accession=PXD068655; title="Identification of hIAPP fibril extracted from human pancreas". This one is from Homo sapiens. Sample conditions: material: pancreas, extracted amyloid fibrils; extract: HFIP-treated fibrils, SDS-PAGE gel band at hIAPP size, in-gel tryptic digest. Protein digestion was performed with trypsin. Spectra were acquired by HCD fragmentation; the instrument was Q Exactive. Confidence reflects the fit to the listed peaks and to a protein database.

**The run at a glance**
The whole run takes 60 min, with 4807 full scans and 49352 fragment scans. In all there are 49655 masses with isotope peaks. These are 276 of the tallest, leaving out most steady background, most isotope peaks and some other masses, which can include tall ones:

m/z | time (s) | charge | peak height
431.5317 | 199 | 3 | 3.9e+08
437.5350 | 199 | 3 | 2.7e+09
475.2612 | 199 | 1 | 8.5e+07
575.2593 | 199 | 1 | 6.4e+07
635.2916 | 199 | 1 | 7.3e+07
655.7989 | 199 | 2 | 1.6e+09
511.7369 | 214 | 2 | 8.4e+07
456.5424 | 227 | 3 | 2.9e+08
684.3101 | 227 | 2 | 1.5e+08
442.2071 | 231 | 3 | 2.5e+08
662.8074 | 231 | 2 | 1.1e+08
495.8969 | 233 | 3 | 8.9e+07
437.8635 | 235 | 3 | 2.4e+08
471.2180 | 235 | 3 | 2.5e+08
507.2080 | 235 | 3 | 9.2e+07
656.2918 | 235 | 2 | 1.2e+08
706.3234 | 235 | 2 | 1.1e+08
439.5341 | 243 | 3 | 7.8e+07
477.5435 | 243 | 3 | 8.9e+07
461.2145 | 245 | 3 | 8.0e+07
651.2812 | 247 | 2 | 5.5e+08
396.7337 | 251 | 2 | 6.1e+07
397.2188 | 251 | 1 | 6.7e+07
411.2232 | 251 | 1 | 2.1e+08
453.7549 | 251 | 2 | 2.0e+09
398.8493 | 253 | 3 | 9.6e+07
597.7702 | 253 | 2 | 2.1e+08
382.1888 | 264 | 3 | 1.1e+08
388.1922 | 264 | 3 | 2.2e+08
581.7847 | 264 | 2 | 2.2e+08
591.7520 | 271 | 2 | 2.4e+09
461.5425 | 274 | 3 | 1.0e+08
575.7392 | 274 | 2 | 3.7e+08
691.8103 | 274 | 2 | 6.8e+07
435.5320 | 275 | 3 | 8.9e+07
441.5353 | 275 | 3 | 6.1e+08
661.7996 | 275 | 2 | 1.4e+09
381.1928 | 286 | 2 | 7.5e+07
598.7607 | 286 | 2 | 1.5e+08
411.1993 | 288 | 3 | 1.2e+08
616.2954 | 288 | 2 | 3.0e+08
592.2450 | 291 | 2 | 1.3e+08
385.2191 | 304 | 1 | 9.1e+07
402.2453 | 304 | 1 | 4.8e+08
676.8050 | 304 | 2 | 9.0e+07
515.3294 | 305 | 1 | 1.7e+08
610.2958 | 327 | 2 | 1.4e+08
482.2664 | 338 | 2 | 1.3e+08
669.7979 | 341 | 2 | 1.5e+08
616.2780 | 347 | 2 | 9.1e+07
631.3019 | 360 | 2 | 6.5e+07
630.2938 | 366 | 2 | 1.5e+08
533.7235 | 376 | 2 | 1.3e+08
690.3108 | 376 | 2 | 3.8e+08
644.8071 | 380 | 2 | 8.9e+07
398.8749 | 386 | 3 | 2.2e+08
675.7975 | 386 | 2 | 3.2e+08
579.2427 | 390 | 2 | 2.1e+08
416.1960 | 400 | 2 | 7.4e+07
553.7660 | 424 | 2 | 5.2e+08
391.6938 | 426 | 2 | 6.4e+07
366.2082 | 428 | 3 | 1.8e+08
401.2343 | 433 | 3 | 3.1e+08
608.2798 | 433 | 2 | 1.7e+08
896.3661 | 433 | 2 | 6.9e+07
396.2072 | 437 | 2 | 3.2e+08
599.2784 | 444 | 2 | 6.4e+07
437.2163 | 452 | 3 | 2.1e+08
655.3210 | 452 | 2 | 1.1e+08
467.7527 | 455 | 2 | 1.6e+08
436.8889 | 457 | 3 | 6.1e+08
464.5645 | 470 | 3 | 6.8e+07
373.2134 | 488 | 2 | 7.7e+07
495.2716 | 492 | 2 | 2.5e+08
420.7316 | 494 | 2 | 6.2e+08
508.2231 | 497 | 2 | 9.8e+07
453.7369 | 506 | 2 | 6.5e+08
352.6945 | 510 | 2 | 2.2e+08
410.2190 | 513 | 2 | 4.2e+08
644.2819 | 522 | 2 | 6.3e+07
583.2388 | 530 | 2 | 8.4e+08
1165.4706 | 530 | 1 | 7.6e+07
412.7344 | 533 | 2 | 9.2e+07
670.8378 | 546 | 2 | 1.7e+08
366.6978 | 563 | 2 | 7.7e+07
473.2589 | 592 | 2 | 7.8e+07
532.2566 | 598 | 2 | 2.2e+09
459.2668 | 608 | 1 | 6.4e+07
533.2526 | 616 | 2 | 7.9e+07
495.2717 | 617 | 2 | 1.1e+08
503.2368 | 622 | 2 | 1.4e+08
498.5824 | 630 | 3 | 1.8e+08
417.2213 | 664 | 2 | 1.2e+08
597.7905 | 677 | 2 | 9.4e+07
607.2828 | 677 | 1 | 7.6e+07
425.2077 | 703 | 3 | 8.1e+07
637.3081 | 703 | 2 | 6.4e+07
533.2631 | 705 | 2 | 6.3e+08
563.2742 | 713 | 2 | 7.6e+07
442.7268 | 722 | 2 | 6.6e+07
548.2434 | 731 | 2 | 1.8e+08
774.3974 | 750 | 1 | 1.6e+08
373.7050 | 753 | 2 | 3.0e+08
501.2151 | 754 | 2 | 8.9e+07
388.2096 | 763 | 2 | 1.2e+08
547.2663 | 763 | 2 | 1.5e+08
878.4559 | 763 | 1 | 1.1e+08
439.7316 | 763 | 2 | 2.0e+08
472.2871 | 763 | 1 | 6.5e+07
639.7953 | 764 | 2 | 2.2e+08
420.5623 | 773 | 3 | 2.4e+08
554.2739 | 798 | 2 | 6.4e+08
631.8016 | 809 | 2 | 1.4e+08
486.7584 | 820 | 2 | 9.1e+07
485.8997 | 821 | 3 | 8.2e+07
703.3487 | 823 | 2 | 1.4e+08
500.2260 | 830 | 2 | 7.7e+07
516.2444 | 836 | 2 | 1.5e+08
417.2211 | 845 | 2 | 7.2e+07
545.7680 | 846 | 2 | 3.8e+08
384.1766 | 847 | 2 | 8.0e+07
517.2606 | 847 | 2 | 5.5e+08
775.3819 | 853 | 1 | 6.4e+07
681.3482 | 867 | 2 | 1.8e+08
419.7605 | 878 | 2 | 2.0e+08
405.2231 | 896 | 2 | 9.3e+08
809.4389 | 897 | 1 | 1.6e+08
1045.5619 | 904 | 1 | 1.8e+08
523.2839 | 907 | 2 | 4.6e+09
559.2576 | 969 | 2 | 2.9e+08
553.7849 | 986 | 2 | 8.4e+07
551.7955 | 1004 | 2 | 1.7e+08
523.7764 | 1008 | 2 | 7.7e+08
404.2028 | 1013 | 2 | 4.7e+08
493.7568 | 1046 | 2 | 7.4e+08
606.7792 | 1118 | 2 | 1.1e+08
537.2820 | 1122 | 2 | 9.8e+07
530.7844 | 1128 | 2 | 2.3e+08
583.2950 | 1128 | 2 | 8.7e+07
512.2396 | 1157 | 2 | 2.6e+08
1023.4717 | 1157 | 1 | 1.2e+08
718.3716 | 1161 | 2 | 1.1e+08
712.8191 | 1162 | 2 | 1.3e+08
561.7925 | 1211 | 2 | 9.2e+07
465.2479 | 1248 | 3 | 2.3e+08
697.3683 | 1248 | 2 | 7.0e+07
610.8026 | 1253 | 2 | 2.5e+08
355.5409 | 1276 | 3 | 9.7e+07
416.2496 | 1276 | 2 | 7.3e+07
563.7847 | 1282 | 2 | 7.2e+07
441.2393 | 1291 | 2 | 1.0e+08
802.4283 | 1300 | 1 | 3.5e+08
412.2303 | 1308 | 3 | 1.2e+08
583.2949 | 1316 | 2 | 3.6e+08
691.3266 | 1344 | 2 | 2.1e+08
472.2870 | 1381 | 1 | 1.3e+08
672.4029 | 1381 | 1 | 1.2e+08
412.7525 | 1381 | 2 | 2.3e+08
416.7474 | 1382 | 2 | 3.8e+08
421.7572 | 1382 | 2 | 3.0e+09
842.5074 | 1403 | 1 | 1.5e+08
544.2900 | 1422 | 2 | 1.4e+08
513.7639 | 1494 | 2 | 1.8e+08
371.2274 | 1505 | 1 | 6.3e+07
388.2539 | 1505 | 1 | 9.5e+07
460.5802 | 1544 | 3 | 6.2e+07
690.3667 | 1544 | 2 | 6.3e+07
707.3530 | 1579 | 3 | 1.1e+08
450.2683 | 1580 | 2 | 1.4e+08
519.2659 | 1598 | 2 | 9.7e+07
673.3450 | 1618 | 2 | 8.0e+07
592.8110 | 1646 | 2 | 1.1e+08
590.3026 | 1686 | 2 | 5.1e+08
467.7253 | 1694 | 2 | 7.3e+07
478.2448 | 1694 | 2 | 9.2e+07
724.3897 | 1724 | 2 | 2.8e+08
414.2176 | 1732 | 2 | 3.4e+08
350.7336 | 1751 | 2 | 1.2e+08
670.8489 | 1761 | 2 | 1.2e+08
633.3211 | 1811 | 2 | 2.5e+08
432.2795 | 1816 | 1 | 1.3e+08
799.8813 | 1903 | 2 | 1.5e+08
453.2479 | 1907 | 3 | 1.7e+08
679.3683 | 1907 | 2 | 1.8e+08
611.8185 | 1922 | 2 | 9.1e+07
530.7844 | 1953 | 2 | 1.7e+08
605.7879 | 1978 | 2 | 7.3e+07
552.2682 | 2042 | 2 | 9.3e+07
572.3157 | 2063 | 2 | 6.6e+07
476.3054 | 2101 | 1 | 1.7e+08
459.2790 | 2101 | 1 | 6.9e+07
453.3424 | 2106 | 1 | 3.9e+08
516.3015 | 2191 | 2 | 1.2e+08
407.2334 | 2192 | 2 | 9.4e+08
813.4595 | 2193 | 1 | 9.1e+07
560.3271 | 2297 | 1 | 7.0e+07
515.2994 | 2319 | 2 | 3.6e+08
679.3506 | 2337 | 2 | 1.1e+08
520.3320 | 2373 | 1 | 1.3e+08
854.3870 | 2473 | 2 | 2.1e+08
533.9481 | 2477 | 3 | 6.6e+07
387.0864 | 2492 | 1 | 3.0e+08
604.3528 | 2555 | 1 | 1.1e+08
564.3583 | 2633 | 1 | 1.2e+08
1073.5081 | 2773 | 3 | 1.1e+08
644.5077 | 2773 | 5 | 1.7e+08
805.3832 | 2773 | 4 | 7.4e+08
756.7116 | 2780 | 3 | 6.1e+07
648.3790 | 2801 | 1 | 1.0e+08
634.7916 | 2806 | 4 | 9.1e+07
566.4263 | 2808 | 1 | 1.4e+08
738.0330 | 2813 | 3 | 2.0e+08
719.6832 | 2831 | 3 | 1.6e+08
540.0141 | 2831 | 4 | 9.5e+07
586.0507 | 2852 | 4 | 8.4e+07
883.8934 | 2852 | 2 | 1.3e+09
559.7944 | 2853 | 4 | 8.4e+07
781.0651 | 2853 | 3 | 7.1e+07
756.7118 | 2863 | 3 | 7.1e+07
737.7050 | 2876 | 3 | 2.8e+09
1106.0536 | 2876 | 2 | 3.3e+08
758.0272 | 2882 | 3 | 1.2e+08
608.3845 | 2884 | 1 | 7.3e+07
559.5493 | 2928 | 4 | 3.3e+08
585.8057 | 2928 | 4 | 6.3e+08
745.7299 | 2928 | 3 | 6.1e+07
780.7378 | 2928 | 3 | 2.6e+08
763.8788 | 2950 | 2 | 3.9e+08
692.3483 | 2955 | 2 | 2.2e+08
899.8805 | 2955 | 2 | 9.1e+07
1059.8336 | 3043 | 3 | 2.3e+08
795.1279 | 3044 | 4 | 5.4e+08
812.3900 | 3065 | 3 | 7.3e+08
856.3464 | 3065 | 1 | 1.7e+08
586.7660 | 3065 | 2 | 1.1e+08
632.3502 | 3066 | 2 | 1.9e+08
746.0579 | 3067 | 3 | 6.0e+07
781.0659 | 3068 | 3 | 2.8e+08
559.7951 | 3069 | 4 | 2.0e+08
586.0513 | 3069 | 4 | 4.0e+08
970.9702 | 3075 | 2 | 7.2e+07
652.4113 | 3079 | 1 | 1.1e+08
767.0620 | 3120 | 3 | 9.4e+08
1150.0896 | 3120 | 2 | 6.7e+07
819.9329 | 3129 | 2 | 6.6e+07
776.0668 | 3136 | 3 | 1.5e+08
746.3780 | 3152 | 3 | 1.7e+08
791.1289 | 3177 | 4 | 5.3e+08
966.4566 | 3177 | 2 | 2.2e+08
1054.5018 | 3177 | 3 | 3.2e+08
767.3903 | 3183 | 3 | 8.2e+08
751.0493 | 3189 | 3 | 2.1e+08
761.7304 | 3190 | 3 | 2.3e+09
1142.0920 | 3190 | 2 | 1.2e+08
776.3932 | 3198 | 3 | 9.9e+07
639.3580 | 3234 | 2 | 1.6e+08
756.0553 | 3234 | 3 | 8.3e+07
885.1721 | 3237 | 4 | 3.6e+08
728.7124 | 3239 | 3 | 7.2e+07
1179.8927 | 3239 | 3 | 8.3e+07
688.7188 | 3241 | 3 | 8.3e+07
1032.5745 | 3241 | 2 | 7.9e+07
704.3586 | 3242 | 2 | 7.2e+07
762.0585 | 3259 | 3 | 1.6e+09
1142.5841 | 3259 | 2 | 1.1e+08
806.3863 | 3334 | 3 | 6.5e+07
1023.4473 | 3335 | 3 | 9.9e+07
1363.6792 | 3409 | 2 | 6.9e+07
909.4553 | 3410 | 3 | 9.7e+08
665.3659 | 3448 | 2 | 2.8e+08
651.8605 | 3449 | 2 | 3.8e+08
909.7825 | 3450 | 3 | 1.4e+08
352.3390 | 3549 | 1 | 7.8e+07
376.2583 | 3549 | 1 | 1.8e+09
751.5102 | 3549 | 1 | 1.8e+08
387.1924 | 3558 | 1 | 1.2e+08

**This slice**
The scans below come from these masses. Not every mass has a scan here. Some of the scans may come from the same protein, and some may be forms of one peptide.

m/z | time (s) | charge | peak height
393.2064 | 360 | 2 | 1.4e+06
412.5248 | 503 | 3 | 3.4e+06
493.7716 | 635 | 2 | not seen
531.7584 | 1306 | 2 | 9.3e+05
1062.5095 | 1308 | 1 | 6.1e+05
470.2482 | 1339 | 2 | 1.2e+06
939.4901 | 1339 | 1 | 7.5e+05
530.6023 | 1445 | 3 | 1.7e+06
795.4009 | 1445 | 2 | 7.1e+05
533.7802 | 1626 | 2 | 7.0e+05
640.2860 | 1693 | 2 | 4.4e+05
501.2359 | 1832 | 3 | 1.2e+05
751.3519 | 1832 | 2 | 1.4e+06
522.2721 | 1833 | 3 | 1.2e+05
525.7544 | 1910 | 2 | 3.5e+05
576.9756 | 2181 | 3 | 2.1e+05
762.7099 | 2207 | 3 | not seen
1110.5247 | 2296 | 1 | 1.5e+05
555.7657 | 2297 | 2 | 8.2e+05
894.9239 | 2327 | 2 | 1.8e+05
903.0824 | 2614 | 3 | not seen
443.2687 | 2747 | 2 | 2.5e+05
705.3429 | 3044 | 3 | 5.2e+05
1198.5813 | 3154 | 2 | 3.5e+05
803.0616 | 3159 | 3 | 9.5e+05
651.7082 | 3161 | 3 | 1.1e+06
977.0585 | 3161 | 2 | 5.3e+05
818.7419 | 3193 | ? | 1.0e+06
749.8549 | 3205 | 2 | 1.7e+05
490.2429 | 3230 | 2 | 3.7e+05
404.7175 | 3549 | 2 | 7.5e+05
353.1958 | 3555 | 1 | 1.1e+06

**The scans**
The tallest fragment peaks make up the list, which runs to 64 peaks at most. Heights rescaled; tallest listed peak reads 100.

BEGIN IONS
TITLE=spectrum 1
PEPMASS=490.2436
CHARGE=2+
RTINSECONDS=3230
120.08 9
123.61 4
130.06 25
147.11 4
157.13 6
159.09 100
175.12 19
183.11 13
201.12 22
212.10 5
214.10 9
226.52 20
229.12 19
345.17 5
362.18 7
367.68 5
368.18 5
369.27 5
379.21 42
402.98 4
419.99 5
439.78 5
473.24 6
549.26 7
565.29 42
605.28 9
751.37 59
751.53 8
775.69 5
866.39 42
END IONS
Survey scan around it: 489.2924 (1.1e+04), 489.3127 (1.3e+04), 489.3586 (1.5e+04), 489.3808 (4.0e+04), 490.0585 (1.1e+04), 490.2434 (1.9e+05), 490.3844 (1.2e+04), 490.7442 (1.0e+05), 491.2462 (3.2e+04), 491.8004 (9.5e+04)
Peptide candidates:
1. IDWWGFR - 90%
From: Chymotrypsin-C (CTRC, Q99895)
Peaks accounted for: 175.12 -> y1, 379.21 -> y3, 565.29 -> y4, 751.37 -> y5, 866.39 -> y6, 229.12 -> b2, 362.18 -> y3-NH3, 201.12 -> a2, 120.08 -> imm(F), 159.09 -> imm(W)

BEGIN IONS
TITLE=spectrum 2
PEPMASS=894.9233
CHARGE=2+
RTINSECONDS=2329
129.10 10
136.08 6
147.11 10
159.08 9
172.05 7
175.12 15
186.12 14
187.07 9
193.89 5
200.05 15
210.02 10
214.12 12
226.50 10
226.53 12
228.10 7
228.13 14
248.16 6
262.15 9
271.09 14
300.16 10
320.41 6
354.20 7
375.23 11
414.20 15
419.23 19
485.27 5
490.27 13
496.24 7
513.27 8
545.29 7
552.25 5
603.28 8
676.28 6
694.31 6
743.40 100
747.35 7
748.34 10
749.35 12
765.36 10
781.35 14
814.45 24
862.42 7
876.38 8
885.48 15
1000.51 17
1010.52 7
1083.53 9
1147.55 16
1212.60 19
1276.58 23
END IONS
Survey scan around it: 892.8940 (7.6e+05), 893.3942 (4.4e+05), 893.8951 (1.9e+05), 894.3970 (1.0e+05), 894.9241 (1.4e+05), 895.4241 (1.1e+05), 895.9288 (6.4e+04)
Peptide candidates:
1. GEINVEM[+15.9949]DAAPGVDLSR - 99%
From: Keratin, type I cytoskeletal 17 (KRT17, Q04695) (or a close relative), a common contaminant
Peaks accounted for: 175.12 -> y1, 262.15 -> y2, 375.23 -> y3, 490.27 -> y4, 743.40 -> y7, 814.45 -> y8, 885.48 -> y9, 1000.51 -> y10, 1147.55 -> y11, 1276.58 -> y12, 187.07 -> b2, 300.16 -> b3, 414.20 -> b4, 513.27 -> b5, 1212.60 -> y12-CH4SO, 496.24 -> b5-NH3, 159.08 -> a2, 485.27 -> a5, 186.12 -> internal NV-CO, 214.12 -> internal NV, 228.13 -> internal IN

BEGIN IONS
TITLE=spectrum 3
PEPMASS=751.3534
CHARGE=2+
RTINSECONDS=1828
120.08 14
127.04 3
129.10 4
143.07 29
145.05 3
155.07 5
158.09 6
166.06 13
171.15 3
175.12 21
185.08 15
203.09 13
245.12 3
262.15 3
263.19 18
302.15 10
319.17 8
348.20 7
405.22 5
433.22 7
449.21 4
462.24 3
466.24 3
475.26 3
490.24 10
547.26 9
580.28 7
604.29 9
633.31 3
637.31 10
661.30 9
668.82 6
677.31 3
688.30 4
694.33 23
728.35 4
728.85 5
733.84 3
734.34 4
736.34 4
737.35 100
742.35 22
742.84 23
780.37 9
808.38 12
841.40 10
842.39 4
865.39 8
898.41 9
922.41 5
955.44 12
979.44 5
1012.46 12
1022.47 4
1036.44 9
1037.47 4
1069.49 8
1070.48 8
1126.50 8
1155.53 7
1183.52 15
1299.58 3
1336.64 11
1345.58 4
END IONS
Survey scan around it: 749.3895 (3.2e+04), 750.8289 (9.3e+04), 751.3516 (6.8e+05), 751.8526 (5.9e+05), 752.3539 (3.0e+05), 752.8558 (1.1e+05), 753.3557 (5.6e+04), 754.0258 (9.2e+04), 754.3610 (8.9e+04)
Peptide candidates:
1. SGAKEEAGPGGAGGGGSR - 90%
From: Splicing factor, suppressor of white-apricot homolog (SFSWAP, Q12872)
Peaks accounted for: 175.12 -> y1, 262.15 -> y2, 319.17 -> y3, 433.22 -> y5, 490.24 -> y6, 1012.46 -> b12, 1069.49 -> b13, 1126.50 -> b14, 1183.52 -> b15, 158.09 -> y1-NH3, 245.12 -> y2-NH3, 302.15 -> y3-NH3, 1155.53 -> a15, 742.35 -> p-H2O^2, 742.84 -> p-NH3^2

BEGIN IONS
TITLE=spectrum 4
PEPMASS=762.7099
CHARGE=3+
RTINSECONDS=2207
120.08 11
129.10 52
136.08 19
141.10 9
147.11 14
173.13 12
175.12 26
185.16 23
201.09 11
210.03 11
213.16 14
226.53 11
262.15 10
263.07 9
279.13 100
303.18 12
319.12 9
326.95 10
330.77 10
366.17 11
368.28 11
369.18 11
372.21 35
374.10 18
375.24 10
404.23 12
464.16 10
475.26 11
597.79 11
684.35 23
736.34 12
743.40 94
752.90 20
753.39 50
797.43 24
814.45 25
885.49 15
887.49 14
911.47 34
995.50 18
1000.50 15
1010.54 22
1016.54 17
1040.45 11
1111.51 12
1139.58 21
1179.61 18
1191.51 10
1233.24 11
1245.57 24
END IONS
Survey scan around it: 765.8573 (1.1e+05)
Compared with scan 2, this peptide measures about 497.28 Da heavier. Recurring here: scan 2's y1, y2, y3, y7, y8, y9 and y10. Moved by the same mass: that scan's b2 to 684.35 (b7 here), b3 to 797.43 (b8 here), b4 to 911.47 (b9 here), b5 to 1010.54 (b10 here).
Peptide candidates:
1. RGQVGGEINVEM[+15.9949]DAAPGVDLSR - 99%
From: Keratin, type I cytoskeletal 17 (KRT17, Q04695) (or a close relative), a common contaminant
Peaks accounted for: 175.12 -> y1, 262.15 -> y2, 375.24 -> y3, 743.40 -> y7, 372.21 -> y7^2, 814.45 -> y8, 885.49 -> y9, 1000.50 -> y10, 684.35 -> b7, 797.43 -> b8, 911.47 -> b9, 1010.54 -> b10, 1139.58 -> b11, 736.34 -> y14-H2O^2, 369.18 -> internal PGVD

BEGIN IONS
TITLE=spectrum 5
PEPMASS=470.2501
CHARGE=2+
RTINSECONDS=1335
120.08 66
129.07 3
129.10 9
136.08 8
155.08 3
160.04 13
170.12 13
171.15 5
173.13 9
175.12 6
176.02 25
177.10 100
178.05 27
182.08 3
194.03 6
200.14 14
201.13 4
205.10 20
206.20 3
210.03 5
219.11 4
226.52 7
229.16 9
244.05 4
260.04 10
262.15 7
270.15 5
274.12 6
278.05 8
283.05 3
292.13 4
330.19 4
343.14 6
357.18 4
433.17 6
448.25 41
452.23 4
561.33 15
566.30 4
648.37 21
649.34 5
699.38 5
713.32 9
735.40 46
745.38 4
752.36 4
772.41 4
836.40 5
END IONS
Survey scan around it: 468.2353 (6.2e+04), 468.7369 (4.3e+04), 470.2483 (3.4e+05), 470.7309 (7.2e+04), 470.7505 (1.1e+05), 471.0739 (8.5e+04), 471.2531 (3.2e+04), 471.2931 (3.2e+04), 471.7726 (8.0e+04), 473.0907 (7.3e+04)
Peptide candidates:
1. GFSSISVSR - 99%
From: Keratin, type II cytoskeletal 6C (KRT6C, P48668) (or a close relative), a common contaminant
Peaks accounted for: 175.12 -> y1, 262.15 -> y2, 448.25 -> y4, 561.33 -> y5, 648.37 -> y6, 735.40 -> y7, 205.10 -> b2, 292.13 -> b3, 274.12 -> b3-H2O, 177.10 -> a2, 120.08 -> imm(F)

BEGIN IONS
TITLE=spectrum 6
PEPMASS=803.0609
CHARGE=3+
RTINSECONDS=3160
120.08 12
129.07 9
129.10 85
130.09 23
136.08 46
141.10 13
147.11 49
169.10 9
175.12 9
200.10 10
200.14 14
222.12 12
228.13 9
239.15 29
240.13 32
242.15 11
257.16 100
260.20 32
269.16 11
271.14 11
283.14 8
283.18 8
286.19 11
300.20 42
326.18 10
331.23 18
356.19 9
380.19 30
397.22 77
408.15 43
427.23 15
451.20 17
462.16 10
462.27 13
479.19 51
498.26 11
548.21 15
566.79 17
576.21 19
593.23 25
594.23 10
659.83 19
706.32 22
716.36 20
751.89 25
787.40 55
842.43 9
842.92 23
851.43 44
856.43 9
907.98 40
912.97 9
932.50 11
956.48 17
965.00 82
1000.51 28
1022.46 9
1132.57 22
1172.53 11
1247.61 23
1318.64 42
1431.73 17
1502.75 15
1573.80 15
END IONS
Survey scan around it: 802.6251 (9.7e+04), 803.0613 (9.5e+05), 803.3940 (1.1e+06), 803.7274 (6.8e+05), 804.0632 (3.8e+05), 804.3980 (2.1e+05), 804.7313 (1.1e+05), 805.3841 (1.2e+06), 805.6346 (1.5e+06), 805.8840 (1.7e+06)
Peptide candidates:
1. KQC[+47.9847]ANLQAAIADAEQRGEMALK - 80%
2. none of these - 20%
From: Keratin, type II cytoskeletal 6A (KRT6A, P02538) (or a close relative), a common contaminant, if the peptide is right
Peaks accounted for: 147.11 -> y1, 260.20 -> y2, 331.23 -> y3, 462.27 -> y4, 932.50 -> y8, 1132.57 -> y10, 566.79 -> y10^2, 1247.61 -> y11, 1318.64 -> y12, 659.83 -> y12^2, 1431.73 -> y13, 716.36 -> y13^2, 1502.75 -> y14, 751.89 -> y14^2, 1573.80 -> y15, 787.40 -> y15^2, 851.43 -> y16^2, 907.98 -> y17^2, 965.00 -> y18^2, 1000.51 -> y19^2, 257.16 -> b2, 408.15 -> b3, 479.19 -> b4, 593.23 -> b5, 706.32 -> b6, 129.10 -> y1-H2O, 130.09 -> y1-NH3, 842.43 -> y16-H2O^2, 842.92 -> y16-NH3^2, 956.48 -> y18-NH3^2, 239.15 -> b2-H2O, 240.13 -> b2-NH3, 120.08 -> b2-H2O^2, 462.16 -> b4-NH3, 576.21 -> b5-NH3, 451.20 -> a4, 200.10 -> internal QA, 200.14 -> internal NL-CO, 228.13 -> internal NL, 242.15 -> internal LQ, 271.14 -> internal QAA, 356.19 -> internal NLQ, 427.23 -> internal ANLQ

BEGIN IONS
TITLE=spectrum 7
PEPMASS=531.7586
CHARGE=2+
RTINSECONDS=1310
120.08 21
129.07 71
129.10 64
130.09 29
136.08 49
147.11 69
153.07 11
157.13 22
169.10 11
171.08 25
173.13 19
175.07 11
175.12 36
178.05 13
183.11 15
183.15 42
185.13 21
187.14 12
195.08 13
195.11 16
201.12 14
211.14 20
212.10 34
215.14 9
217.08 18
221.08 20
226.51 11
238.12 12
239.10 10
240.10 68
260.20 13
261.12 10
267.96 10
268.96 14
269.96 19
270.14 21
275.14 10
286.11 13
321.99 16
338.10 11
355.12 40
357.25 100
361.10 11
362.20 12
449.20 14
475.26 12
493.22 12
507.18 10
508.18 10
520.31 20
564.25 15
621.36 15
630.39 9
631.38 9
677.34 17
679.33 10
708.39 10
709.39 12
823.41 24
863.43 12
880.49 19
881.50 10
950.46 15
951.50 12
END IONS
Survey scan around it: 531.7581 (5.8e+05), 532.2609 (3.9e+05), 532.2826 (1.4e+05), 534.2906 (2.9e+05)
Peptide candidates:
1. [-17.0265]-QQDSTYPIK - 99%
From: Dolichyl-diphosphooligosaccharide--protein glycosyltransferase subunit STT3A (STT3A, P46977)
Peaks accounted for: 147.11 -> y1, 260.20 -> y2, 357.25 -> y3, 520.31 -> y4, 621.36 -> y5, 708.39 -> y6, 823.41 -> y7, 240.10 -> b2, 355.12 -> b3, 129.10 -> y1-H2O, 130.09 -> y1-NH3, 338.10 -> b3-NH3, 212.10 -> a2, 449.20 -> internal STYP, 136.08 -> imm(Y)

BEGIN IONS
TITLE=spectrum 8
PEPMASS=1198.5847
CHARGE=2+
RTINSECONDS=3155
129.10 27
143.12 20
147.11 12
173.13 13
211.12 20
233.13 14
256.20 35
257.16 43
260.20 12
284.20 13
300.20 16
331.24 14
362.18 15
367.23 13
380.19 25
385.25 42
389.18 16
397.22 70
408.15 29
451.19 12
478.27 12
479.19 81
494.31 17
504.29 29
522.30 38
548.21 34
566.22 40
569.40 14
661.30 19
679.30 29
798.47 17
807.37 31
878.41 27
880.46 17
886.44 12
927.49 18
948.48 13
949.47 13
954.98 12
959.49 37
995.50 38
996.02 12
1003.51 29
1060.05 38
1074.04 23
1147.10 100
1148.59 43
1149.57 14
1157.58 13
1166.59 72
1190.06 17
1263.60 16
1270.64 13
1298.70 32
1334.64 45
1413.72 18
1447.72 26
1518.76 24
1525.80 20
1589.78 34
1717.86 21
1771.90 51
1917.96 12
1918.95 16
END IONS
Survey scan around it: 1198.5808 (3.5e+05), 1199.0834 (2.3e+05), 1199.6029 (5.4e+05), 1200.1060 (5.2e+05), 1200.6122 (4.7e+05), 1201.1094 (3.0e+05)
Peptide candidates:
1. KQC[+47.9847]ASLQAAIADAEQRGEM[+15.9949]ALK - 80%
2. none of these - 20%
From: Keratin, type II cytoskeletal 6C (KRT6C, P48668) (or a close relative), a common contaminant, if the peptide is right
Peaks accounted for: 147.11 -> y1, 260.20 -> y2, 331.24 -> y3, 478.27 -> y4, 948.48 -> y8, 1148.59 -> y10, 1263.60 -> y11, 1334.64 -> y12, 1447.72 -> y13, 1518.76 -> y14, 1589.78 -> y15, 1717.86 -> y16, 1917.96 -> y18, 959.49 -> y18^2, 257.16 -> b2, 408.15 -> b3, 479.19 -> b4, 566.22 -> b5, 679.30 -> b6, 807.37 -> b7, 878.41 -> b8, 129.10 -> y1-H2O, 1270.64 -> y12-CH4SO, 1525.80 -> y15-CH4SO, 927.49 -> y18-CH4SO^2, 548.21 -> b5-H2O, 661.30 -> b6-H2O, 451.19 -> a4, 1166.59 -> p-CH4SO^2, 1190.06 -> p-NH3^2, 1918.95 -> y18 M+1

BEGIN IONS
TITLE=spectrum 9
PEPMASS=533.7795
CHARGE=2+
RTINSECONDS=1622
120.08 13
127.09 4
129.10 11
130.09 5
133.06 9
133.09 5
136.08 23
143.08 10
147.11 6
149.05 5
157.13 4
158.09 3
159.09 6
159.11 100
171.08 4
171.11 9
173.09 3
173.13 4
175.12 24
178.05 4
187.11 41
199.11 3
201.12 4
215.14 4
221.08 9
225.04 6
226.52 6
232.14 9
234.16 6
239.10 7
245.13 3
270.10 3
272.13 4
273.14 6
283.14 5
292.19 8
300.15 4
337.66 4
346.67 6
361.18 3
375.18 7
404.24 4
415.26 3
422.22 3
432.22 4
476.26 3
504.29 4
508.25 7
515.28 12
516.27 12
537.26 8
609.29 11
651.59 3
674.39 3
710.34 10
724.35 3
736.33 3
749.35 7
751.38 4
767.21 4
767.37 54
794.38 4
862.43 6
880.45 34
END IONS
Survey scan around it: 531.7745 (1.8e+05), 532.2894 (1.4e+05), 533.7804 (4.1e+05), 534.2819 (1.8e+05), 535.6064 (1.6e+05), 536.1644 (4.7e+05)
Peptide candidates:
1. SVIGTTFEGR - 99%
From: Carboxypeptidase B (CPB1, P15086)
Peaks accounted for: 175.12 -> y1, 232.14 -> y2, 361.18 -> y3, 508.25 -> y4, 609.29 -> y5, 710.34 -> y6, 767.37 -> y7, 880.45 -> y8, 187.11 -> b2, 158.09 -> y1-NH3, 346.67 -> y6-H2O^2, 749.35 -> y7-H2O, 375.18 -> y7-H2O^2, 862.43 -> y8-H2O, 432.22 -> y8-NH3^2, 159.11 -> a2, 171.11 -> internal IG, 120.08 -> imm(F)

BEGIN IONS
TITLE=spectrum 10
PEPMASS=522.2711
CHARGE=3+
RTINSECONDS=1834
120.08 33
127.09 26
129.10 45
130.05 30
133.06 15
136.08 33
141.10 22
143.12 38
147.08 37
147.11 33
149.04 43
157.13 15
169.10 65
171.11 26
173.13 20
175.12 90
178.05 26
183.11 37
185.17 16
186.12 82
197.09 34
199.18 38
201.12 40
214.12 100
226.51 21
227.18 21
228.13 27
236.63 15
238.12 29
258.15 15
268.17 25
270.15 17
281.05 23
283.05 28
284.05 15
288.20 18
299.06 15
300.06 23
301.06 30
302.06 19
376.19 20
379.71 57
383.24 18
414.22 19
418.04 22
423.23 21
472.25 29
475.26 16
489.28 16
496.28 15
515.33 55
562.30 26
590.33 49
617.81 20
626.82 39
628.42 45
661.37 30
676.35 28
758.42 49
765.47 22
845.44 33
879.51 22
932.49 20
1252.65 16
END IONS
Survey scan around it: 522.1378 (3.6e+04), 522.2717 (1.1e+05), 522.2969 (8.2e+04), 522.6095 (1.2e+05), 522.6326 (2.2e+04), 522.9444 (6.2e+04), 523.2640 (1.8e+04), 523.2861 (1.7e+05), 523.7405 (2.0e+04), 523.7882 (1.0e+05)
Peptide candidates:
1. VNVEDENHINIIR - 99%
From: Carboxypeptidase B (CPB1, P15086)
Peaks accounted for: 175.12 -> y1, 288.20 -> y2, 515.33 -> y4, 628.42 -> y5, 765.47 -> y6, 383.24 -> y6^2, 879.51 -> y7, 562.30 -> y9^2, 1252.65 -> y10, 626.82 -> y10^2, 676.35 -> y11^2, 214.12 -> b2, 496.28 -> y8-NH3^2, 617.81 -> y10-H2O^2, 197.09 -> b2-NH3, 186.12 -> a2

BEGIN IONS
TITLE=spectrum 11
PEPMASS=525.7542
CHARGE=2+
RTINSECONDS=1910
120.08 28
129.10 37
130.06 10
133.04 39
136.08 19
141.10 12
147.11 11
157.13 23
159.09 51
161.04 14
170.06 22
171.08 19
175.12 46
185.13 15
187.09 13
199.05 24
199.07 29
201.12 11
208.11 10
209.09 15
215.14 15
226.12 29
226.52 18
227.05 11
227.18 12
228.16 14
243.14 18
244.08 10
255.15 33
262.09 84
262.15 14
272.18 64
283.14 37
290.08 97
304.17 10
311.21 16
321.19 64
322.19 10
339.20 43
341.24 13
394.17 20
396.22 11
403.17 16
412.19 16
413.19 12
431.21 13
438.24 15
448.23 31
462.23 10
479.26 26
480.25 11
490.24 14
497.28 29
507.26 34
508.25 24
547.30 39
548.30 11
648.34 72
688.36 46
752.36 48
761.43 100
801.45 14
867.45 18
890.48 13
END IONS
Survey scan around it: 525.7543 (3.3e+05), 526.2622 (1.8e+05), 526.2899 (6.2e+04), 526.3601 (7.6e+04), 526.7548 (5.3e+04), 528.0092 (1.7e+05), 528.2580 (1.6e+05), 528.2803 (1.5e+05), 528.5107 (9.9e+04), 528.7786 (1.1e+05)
Peptide candidates:
1. C[+57.0215]ELTVWSR - 99%
From: Syncollin (SYCN, Q0VAF6)
Peaks accounted for: 175.12 -> y1, 262.15 -> y2, 448.23 -> y3, 547.30 -> y4, 648.34 -> y5, 761.43 -> y6, 890.48 -> y7, 290.08 -> b2, 403.17 -> b3, 431.21 -> y3-NH3, 133.04 -> a1, 262.09 -> a2, 159.09 -> imm(W)

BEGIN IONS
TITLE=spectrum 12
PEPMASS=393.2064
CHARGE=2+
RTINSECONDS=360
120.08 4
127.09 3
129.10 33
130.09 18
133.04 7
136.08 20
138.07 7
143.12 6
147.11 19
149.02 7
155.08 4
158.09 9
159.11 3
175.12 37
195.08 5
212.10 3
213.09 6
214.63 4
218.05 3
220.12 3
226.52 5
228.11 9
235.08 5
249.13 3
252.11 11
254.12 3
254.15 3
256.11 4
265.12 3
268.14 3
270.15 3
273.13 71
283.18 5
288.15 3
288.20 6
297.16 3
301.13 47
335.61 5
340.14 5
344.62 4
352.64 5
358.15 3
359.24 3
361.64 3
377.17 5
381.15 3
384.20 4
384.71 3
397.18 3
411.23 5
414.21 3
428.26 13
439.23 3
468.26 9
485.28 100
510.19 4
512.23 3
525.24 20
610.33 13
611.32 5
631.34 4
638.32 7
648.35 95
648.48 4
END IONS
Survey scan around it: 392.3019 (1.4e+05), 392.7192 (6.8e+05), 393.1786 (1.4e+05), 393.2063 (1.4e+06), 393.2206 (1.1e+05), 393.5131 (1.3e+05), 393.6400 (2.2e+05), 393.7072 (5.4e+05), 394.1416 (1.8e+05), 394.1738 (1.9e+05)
Peptide candidates:
1. HYGPGVR - 98%
From: F-box only protein 50 (NCCRP1, Q6ZVX7)
Peaks accounted for: 175.12 -> y1, 428.26 -> y4, 214.63 -> y4^2, 485.28 -> y5, 648.35 -> y6, 301.13 -> b2, 358.15 -> b3, 512.23 -> b5, 158.09 -> y1-NH3, 411.23 -> y4-NH3, 468.26 -> y5-NH3, 340.14 -> b3-H2O, 273.13 -> a2, 127.09 -> internal GP-CO, 155.08 -> internal GP, 212.10 -> internal GPG, 254.15 -> internal PGV, 136.08 -> imm(Y)

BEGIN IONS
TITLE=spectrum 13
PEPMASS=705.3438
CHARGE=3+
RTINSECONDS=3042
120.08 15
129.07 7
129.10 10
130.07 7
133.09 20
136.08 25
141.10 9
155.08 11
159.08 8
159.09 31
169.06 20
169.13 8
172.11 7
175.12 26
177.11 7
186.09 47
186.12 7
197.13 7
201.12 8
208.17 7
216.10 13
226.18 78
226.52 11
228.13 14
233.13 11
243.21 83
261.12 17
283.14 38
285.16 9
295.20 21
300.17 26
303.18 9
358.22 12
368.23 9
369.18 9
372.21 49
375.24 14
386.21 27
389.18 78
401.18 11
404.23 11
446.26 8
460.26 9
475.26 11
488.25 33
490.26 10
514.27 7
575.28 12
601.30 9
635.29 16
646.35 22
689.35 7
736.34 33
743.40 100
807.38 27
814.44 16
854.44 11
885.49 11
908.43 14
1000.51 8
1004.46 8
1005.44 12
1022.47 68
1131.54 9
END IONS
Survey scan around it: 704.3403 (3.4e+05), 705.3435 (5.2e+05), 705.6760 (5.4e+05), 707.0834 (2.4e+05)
Against scan 4, this peptide measures about 172.10 Da lighter. Recurring here: that scan's y1, y3, y7, y7^2, y8 and y10.
Peptide candidates:
1. GQVGGEINVEMDAAPGVDLSR - 99%
From: Keratin, type I cytoskeletal 17 (KRT17, Q04695) (or a close relative), a common contaminant
Peaks accounted for: 175.12 -> y1, 375.24 -> y3, 490.26 -> y4, 646.35 -> y6, 743.40 -> y7, 372.21 -> y7^2, 814.44 -> y8, 1000.51 -> y10, 1131.54 -> y11, 186.09 -> b2, 285.16 -> b3, 854.44 -> b9, 169.06 -> b2-NH3

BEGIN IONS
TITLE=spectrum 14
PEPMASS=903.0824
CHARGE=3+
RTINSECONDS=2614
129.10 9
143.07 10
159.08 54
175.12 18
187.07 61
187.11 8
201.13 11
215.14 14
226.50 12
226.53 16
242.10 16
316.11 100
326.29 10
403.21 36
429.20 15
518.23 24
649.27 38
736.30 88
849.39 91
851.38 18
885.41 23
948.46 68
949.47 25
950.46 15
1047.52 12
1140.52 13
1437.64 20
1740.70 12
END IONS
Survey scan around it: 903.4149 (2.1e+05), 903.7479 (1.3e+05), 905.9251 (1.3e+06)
Peptide candidates:
1. DAELSQM[+15.9949]QTHISDTSVVLSMDNNR - 98%
From: Keratin, type II cytoskeletal 6C (KRT6C, P48668) (or a close relative), a common contaminant
Peaks accounted for: 175.12 -> y1, 403.21 -> y3, 518.23 -> y4, 649.27 -> y5, 736.30 -> y6, 849.39 -> y7, 948.46 -> y8, 1047.52 -> y9, 187.07 -> b2, 316.11 -> b3, 429.20 -> b4, 159.08 -> a2, 187.11 -> internal SV, 201.13 -> internal LS

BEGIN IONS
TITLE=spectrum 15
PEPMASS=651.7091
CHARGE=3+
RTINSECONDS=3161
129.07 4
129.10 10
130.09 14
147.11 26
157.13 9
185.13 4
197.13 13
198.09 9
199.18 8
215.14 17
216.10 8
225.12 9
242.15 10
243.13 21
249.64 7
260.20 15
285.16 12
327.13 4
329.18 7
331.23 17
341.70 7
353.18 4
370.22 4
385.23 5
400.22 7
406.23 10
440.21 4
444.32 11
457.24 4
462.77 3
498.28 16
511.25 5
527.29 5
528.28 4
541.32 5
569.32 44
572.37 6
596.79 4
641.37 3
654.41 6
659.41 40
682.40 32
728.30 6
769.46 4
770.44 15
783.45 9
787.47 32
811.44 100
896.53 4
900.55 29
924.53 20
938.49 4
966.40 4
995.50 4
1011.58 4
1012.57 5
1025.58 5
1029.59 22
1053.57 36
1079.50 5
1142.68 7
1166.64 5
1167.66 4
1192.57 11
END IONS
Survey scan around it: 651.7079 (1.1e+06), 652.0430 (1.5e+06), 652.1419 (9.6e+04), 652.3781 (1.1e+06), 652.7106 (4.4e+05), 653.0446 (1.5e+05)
Peptide candidates:
1. RNVQALEIELQSQLALK - 99%
From: Keratin, type I cytoskeletal 10 (KRT10, P13645) (or a close relative), a common contaminant
Peaks accounted for: 147.11 -> y1, 260.20 -> y2, 331.23 -> y3, 444.32 -> y4, 572.37 -> y5, 659.41 -> y6, 787.47 -> y7, 900.55 -> y8, 1029.59 -> y9, 1142.68 -> y10, 370.22 -> b3, 498.28 -> b4, 249.64 -> b4^2, 569.32 -> b5, 285.16 -> b5^2, 682.40 -> b6, 341.70 -> b6^2, 811.44 -> b7, 406.23 -> b7^2, 924.53 -> b8, 462.77 -> b8^2, 1053.57 -> b9, 527.29 -> b9^2, 129.10 -> y1-H2O, 130.09 -> y1-NH3, 769.46 -> y7-H2O, 770.44 -> y7-NH3, 385.23 -> y7-H2O^2, 1011.58 -> y9-H2O, 1012.57 -> y9-NH3, 783.45 -> y14-H2O^2, 541.32 -> a5, 654.41 -> a6, 896.53 -> a8, 157.13 -> internal AL-CO, 185.13 -> internal AL, 198.09 -> internal QS-H2O, 215.14 -> internal LE-CO, 216.10 -> internal QS, 225.12 -> internal LE-H2O, 242.15 -> internal LQ, 243.13 -> internal LE, 329.18 -> internal LQS, 400.22 -> internal SQLA, 457.24 -> internal LQSQ

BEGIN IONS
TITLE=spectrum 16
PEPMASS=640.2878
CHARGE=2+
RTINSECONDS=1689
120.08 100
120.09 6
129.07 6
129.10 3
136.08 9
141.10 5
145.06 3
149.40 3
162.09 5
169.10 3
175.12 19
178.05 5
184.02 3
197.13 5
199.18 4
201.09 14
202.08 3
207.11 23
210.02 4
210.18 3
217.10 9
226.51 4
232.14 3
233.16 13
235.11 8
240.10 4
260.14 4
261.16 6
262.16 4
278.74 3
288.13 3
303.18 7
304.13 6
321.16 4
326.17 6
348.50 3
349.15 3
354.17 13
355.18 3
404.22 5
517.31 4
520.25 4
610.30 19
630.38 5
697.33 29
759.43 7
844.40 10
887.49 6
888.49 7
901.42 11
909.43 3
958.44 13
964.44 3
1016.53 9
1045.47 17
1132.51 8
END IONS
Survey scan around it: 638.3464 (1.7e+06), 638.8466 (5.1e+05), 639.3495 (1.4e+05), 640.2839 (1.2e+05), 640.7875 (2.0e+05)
Peptide candidates: no peptide assigned

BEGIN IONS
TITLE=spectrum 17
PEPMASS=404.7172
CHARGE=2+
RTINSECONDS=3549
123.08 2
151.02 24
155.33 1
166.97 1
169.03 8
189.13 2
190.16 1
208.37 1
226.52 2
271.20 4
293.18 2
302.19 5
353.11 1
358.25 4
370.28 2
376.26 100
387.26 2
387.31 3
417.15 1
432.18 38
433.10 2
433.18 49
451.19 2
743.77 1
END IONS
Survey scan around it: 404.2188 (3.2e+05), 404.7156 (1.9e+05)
Peptide candidates: no peptide assigned

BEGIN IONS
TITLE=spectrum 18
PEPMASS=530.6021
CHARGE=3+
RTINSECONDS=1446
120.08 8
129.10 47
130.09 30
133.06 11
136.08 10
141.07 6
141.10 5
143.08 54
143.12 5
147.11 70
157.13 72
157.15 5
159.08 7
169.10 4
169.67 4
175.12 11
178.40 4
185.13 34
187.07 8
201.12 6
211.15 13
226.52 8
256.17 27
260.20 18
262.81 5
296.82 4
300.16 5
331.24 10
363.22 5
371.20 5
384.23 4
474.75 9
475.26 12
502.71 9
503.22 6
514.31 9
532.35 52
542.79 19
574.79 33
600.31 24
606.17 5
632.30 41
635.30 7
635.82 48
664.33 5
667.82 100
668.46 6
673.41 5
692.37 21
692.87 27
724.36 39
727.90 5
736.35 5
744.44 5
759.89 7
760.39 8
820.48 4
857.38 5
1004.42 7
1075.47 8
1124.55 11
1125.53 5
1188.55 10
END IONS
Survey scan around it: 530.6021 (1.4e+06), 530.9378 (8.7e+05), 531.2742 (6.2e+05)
Peptide candidates:
1. AAIADAEQRGEM[+15.9949]ALK - 99%
From: Keratin, type II cytoskeletal 6C (KRT6C, P48668) (or a close relative), a common contaminant
Peaks accounted for: 147.11 -> y1, 260.20 -> y2, 331.24 -> y3, 664.33 -> y6, 474.75 -> y8^2, 574.79 -> y10^2, 632.30 -> y11^2, 667.82 -> y12^2, 724.36 -> y13^2, 759.89 -> y14^2, 143.08 -> b2, 256.17 -> b3, 129.10 -> y1-H2O, 130.09 -> y1-NH3, 542.79 -> y10-CH4SO^2, 600.31 -> y11-CH4SO^2, 635.82 -> y12-CH4SO^2, 157.13 -> internal AI-CO, 159.08 -> internal AD-CO, 185.13 -> internal AI, 187.07 -> internal AD, 300.16 -> internal IAD, 760.39 -> y14^2 M+1

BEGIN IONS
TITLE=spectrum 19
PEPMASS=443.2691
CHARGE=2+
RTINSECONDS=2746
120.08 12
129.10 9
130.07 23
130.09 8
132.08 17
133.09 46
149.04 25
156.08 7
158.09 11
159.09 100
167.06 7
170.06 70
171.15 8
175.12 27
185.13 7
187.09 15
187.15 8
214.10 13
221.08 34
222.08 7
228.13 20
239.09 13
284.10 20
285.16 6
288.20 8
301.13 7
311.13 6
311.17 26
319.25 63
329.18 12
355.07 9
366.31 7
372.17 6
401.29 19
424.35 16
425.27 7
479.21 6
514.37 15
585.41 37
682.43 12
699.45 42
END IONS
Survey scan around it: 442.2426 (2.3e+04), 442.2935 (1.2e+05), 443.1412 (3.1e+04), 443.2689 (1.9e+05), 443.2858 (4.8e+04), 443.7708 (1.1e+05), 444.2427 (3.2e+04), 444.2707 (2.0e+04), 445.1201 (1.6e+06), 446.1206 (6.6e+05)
Peptide candidates:
1. WNALLLR - 99%
From: Chymotrypsin-C (CTRC, Q99895)
Peaks accounted for: 175.12 -> y1, 288.20 -> y2, 401.29 -> y3, 514.37 -> y4, 585.41 -> y5, 699.45 -> y6, 301.13 -> b2, 372.17 -> b3, 158.09 -> y1-NH3, 682.43 -> y6-NH3, 284.10 -> b2-NH3, 159.09 -> imm(W)

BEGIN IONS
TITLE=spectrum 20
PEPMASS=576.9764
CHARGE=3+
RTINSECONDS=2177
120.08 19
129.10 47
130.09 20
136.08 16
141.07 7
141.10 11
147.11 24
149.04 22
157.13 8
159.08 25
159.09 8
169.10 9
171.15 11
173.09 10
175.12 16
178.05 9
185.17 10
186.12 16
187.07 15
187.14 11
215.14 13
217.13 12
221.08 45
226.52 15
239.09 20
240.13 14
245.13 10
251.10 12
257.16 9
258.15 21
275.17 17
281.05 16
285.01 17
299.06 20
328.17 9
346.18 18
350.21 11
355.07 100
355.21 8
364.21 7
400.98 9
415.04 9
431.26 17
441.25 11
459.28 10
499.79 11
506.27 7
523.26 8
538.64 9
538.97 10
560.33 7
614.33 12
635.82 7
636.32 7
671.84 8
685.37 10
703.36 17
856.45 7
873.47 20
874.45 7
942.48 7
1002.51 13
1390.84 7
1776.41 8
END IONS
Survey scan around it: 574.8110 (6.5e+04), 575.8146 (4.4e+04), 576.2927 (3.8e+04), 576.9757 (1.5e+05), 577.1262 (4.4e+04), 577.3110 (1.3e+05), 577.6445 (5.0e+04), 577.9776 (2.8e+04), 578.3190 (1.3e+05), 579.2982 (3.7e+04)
Peptide candidates:
1. DAK[+57.0215]NKLEGLEDALQK - 35%
2. DAKNK[+57.0215]LEGLEDALQK - 35%
3. none of these - 30%
The peaks do not settle the modification site.
From: Keratin, type II cytoskeletal 6C (KRT6C, P48668) (or a close relative), a common contaminant, if the peptide is right
Fragments explained for the first candidate: 147.11 -> y1, 275.17 -> y2, 703.36 -> y6, 873.47 -> y8, 1002.51 -> y9, 538.64 -> y14^3, 187.07 -> b2, 614.33 -> b5, 364.21 -> b6^2, 856.45 -> b7, 635.82 -> b11^2, 129.10 -> y1-H2O, 130.09 -> y1-NH3, 257.16 -> y2-H2O, 258.15 -> y2-NH3, 355.21 -> b6-H2O^2, 159.08 -> a2, 538.97 -> y14^3 M+1, 636.32 -> b11^2 M+1

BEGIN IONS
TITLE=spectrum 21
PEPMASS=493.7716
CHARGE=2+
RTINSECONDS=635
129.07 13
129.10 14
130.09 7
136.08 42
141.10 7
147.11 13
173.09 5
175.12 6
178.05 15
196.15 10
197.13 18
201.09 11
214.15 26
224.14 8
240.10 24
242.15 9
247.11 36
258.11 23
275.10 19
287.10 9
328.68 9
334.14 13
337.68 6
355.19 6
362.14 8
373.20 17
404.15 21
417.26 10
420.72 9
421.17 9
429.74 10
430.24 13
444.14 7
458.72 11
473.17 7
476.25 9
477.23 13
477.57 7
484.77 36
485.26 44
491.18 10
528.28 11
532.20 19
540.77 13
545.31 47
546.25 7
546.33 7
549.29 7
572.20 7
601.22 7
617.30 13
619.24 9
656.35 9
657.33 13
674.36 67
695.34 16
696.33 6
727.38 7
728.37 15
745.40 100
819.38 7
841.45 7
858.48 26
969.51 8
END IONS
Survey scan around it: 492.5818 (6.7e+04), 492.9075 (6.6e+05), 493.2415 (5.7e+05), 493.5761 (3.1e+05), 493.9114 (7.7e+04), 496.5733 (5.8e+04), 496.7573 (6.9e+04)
Peptide candidates:
1. QLAEQNRK - 99%
From: Keratin, type I cytoskeletal 10 (KRT10, P13645) (or a close relative), a common contaminant
Peaks accounted for: 147.11 -> y1, 417.26 -> y3, 545.31 -> y4, 674.36 -> y5, 337.68 -> y5^2, 745.40 -> y6, 373.20 -> y6^2, 858.48 -> y7, 429.74 -> y7^2, 242.15 -> b2, 420.72 -> b7^2, 129.10 -> y1-H2O, 130.09 -> y1-NH3, 528.28 -> y4-NH3, 656.35 -> y5-H2O, 657.33 -> y5-NH3, 328.68 -> y5-H2O^2, 727.38 -> y6-H2O, 728.37 -> y6-NH3, 841.45 -> y7-NH3, 224.14 -> b2-H2O, 214.15 -> a2, 484.77 -> p-H2O^2, 485.26 -> p-NH3^2, 173.09 -> internal AE-CO, 201.09 -> internal AE, 240.10 -> internal EQ-H2O, 258.11 -> internal EQ

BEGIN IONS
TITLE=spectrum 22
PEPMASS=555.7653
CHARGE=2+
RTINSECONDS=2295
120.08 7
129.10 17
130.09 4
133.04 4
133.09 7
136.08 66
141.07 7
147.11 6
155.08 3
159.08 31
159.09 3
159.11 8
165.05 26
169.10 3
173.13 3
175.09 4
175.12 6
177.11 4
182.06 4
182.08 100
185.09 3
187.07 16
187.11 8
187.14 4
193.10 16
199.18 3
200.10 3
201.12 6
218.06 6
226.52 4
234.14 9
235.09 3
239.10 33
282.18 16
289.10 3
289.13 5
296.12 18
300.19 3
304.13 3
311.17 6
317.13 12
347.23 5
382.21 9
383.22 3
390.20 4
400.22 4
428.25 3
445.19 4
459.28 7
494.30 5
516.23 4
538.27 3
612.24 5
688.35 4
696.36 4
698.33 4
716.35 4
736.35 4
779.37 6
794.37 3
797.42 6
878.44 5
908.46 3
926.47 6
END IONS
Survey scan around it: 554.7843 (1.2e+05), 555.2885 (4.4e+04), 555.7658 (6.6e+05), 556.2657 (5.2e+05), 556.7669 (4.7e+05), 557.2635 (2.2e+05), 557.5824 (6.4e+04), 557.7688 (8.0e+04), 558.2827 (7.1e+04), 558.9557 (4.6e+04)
Peptide candidates:
1. VSLAGAC[+57.0215]GVGGY - 99%
From: Keratin, type II cytoskeletal 5 (KRT5, P13647) (or a close relative), a common contaminant
Peaks accounted for: 182.08 -> y1, 239.10 -> y2, 296.12 -> y3, 612.24 -> y6, 187.11 -> b2, 300.19 -> b3, 428.25 -> b5, 716.35 -> b8, 169.10 -> b2-H2O, 282.18 -> b3-H2O, 698.33 -> b8-H2O, 159.11 -> a2, 688.35 -> a8, 173.13 -> internal SL-CO, 200.10 -> internal AGA, 201.12 -> internal SL, 218.06 -> internal C[+57.0215]G, 289.10 -> internal GAC[+57.0215], 317.13 -> internal C[+57.0215]GV, 133.04 -> imm(C(cam)), 136.08 -> imm(Y)

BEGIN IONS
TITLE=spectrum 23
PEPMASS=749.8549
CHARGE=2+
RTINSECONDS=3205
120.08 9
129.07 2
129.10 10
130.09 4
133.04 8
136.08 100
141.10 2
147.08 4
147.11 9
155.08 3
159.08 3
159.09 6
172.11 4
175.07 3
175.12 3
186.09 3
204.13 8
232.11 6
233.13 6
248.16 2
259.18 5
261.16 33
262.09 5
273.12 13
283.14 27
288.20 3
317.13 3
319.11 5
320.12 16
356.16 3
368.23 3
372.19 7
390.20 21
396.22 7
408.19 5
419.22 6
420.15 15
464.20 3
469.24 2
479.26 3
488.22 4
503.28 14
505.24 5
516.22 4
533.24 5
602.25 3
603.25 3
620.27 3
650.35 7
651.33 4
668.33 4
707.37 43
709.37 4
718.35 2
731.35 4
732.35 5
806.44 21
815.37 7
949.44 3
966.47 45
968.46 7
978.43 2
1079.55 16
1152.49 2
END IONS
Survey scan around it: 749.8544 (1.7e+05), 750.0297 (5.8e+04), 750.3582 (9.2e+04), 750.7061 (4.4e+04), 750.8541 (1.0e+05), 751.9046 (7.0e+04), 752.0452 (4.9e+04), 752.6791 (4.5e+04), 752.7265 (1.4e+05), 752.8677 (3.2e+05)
Peptide candidates:
1. TGNM[+15.9949]IC[+57.0215]VGFLEGGK - 99%
From: Trypsin (P00761, Sus scrofa), a common contaminant
Peaks accounted for: 147.11 -> y1, 204.13 -> y2, 261.16 -> y3, 390.20 -> y4, 503.28 -> y5, 650.35 -> y6, 707.37 -> y7, 806.44 -> y8, 966.47 -> y9, 1079.55 -> y10, 159.08 -> b2, 273.12 -> b3, 420.15 -> b4, 533.24 -> b5, 129.10 -> y1-H2O, 130.09 -> y1-NH3, 372.19 -> y4-H2O, 949.44 -> y9-NH3, 356.16 -> b4-CH4SO, 469.24 -> b5-CH4SO, 516.22 -> b5-NH3, 505.24 -> a5, 262.09 -> internal NM[+15.9949], 317.13 -> internal C[+57.0215]VG, 319.11 -> internal GNM[+15.9949], 464.20 -> internal C[+57.0215]VGF, 120.08 -> imm(F), 133.04 -> imm(C(cam))

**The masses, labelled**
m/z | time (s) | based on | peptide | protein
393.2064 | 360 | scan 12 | HYGPGVR | NCCRP1
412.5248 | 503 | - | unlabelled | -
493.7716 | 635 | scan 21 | QLAEQNRK | KRT10 (or a close relative), a contaminant
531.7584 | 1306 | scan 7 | [-17.0265]-QQDSTYPIK | STT3A
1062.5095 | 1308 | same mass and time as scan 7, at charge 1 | [-17.0265]-QQDSTYPIK | STT3A
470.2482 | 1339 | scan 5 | GFSSISVSR | KRT6C (or a close relative), a contaminant
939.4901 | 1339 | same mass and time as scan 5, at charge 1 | GFSSISVSR | KRT6C (or a close relative), a contaminant
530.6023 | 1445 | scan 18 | AAIADAEQRGEM[+15.9949]ALK | KRT6C (or a close relative), a contaminant
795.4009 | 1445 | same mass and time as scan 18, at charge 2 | AAIADAEQRGEM[+15.9949]ALK | KRT6C (or a close relative), a contaminant
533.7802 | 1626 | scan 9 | SVIGTTFEGR | CPB1
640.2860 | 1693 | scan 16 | unlabelled | -
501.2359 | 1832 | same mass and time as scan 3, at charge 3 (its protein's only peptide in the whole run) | SGAKEEAGPGGAGGGGSR | SFSWAP (rests on one peptide)
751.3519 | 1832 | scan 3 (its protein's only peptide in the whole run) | SGAKEEAGPGGAGGGGSR | SFSWAP (rests on one peptide)
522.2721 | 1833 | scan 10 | VNVEDENHINIIR | CPB1
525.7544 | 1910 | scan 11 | C[+57.0215]ELTVWSR | SYCN
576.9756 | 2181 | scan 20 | DAK[+57.0215]NKLEGLEDALQK (only a guess) | KRT6C (or a close relative), a contaminant, if the peptide is right
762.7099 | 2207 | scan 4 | RGQVGGEINVEM[+15.9949]DAAPGVDLSR | KRT17 (or a close relative), a contaminant
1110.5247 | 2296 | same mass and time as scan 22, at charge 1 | VSLAGAC[+57.0215]GVGGY | KRT5 (or a close relative), a contaminant
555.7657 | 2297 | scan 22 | VSLAGAC[+57.0215]GVGGY | KRT5 (or a close relative), a contaminant
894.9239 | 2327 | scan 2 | GEINVEM[+15.9949]DAAPGVDLSR | KRT17 (or a close relative), a contaminant
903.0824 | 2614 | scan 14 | DAELSQM[+15.9949]QTHISDTSVVLSMDNNR | KRT6C (or a close relative), a contaminant
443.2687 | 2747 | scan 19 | WNALLLR | CTRC
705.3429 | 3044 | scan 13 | GQVGGEINVEMDAAPGVDLSR | KRT17 (or a close relative), a contaminant
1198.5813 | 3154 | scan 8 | KQC[+47.9847]ASLQAAIADAEQRGEM[+15.9949]ALK (uncertain) | KRT6C (or a close relative), a contaminant, if the peptide is right
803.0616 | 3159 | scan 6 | KQC[+47.9847]ANLQAAIADAEQRGEMALK (uncertain) | KRT6A (or a close relative), a contaminant, if the peptide is right
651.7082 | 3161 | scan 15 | RNVQALEIELQSQLALK | KRT10 (or a close relative), a contaminant
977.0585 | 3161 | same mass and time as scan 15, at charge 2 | RNVQALEIELQSQLALK | KRT10 (or a close relative), a contaminant
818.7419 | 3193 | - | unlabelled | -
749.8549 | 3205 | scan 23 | TGNM[+15.9949]IC[+57.0215]VGFLEGGK | Trypsin (P00761) of Sus scrofa, a contaminant
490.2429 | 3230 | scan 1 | IDWWGFR | CTRC
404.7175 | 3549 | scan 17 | unlabelled | -
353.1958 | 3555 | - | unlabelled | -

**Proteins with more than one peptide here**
- Scans 1 and 19: 2 peptides of Chymotrypsin-C (CTRC, Q99895). These scans cover residues 113-119 and 189-195 of its 268 residues.
- Scans 2, 4 and 13: 3 peptides of Keratin, type I cytoskeletal 17 (KRT17, Q04695), a common contaminant. These scans cover residues 230-251 of its 432 residues.
- Scans 5, 14 and 18: 3 peptides of Keratin, type II cytoskeletal 6C (KRT6C, P48668), a common contaminant. These scans cover residues 32-40, 303-326 and 407-421 of its 564 residues. Each could also come from a close relative. Scans 8 and 20 may belong here too.
- Scans 9 and 10: 2 peptides of Carboxypeptidase B (CPB1, P15086). These scans cover residues 30-42 and 143-152 of its 417 residues.
- Scans 15 and 21: 2 peptides of Keratin, type I cytoskeletal 10 (KRT10, P13645), a common contaminant. These scans cover residues 327-334 and 370-386 of its 584 residues.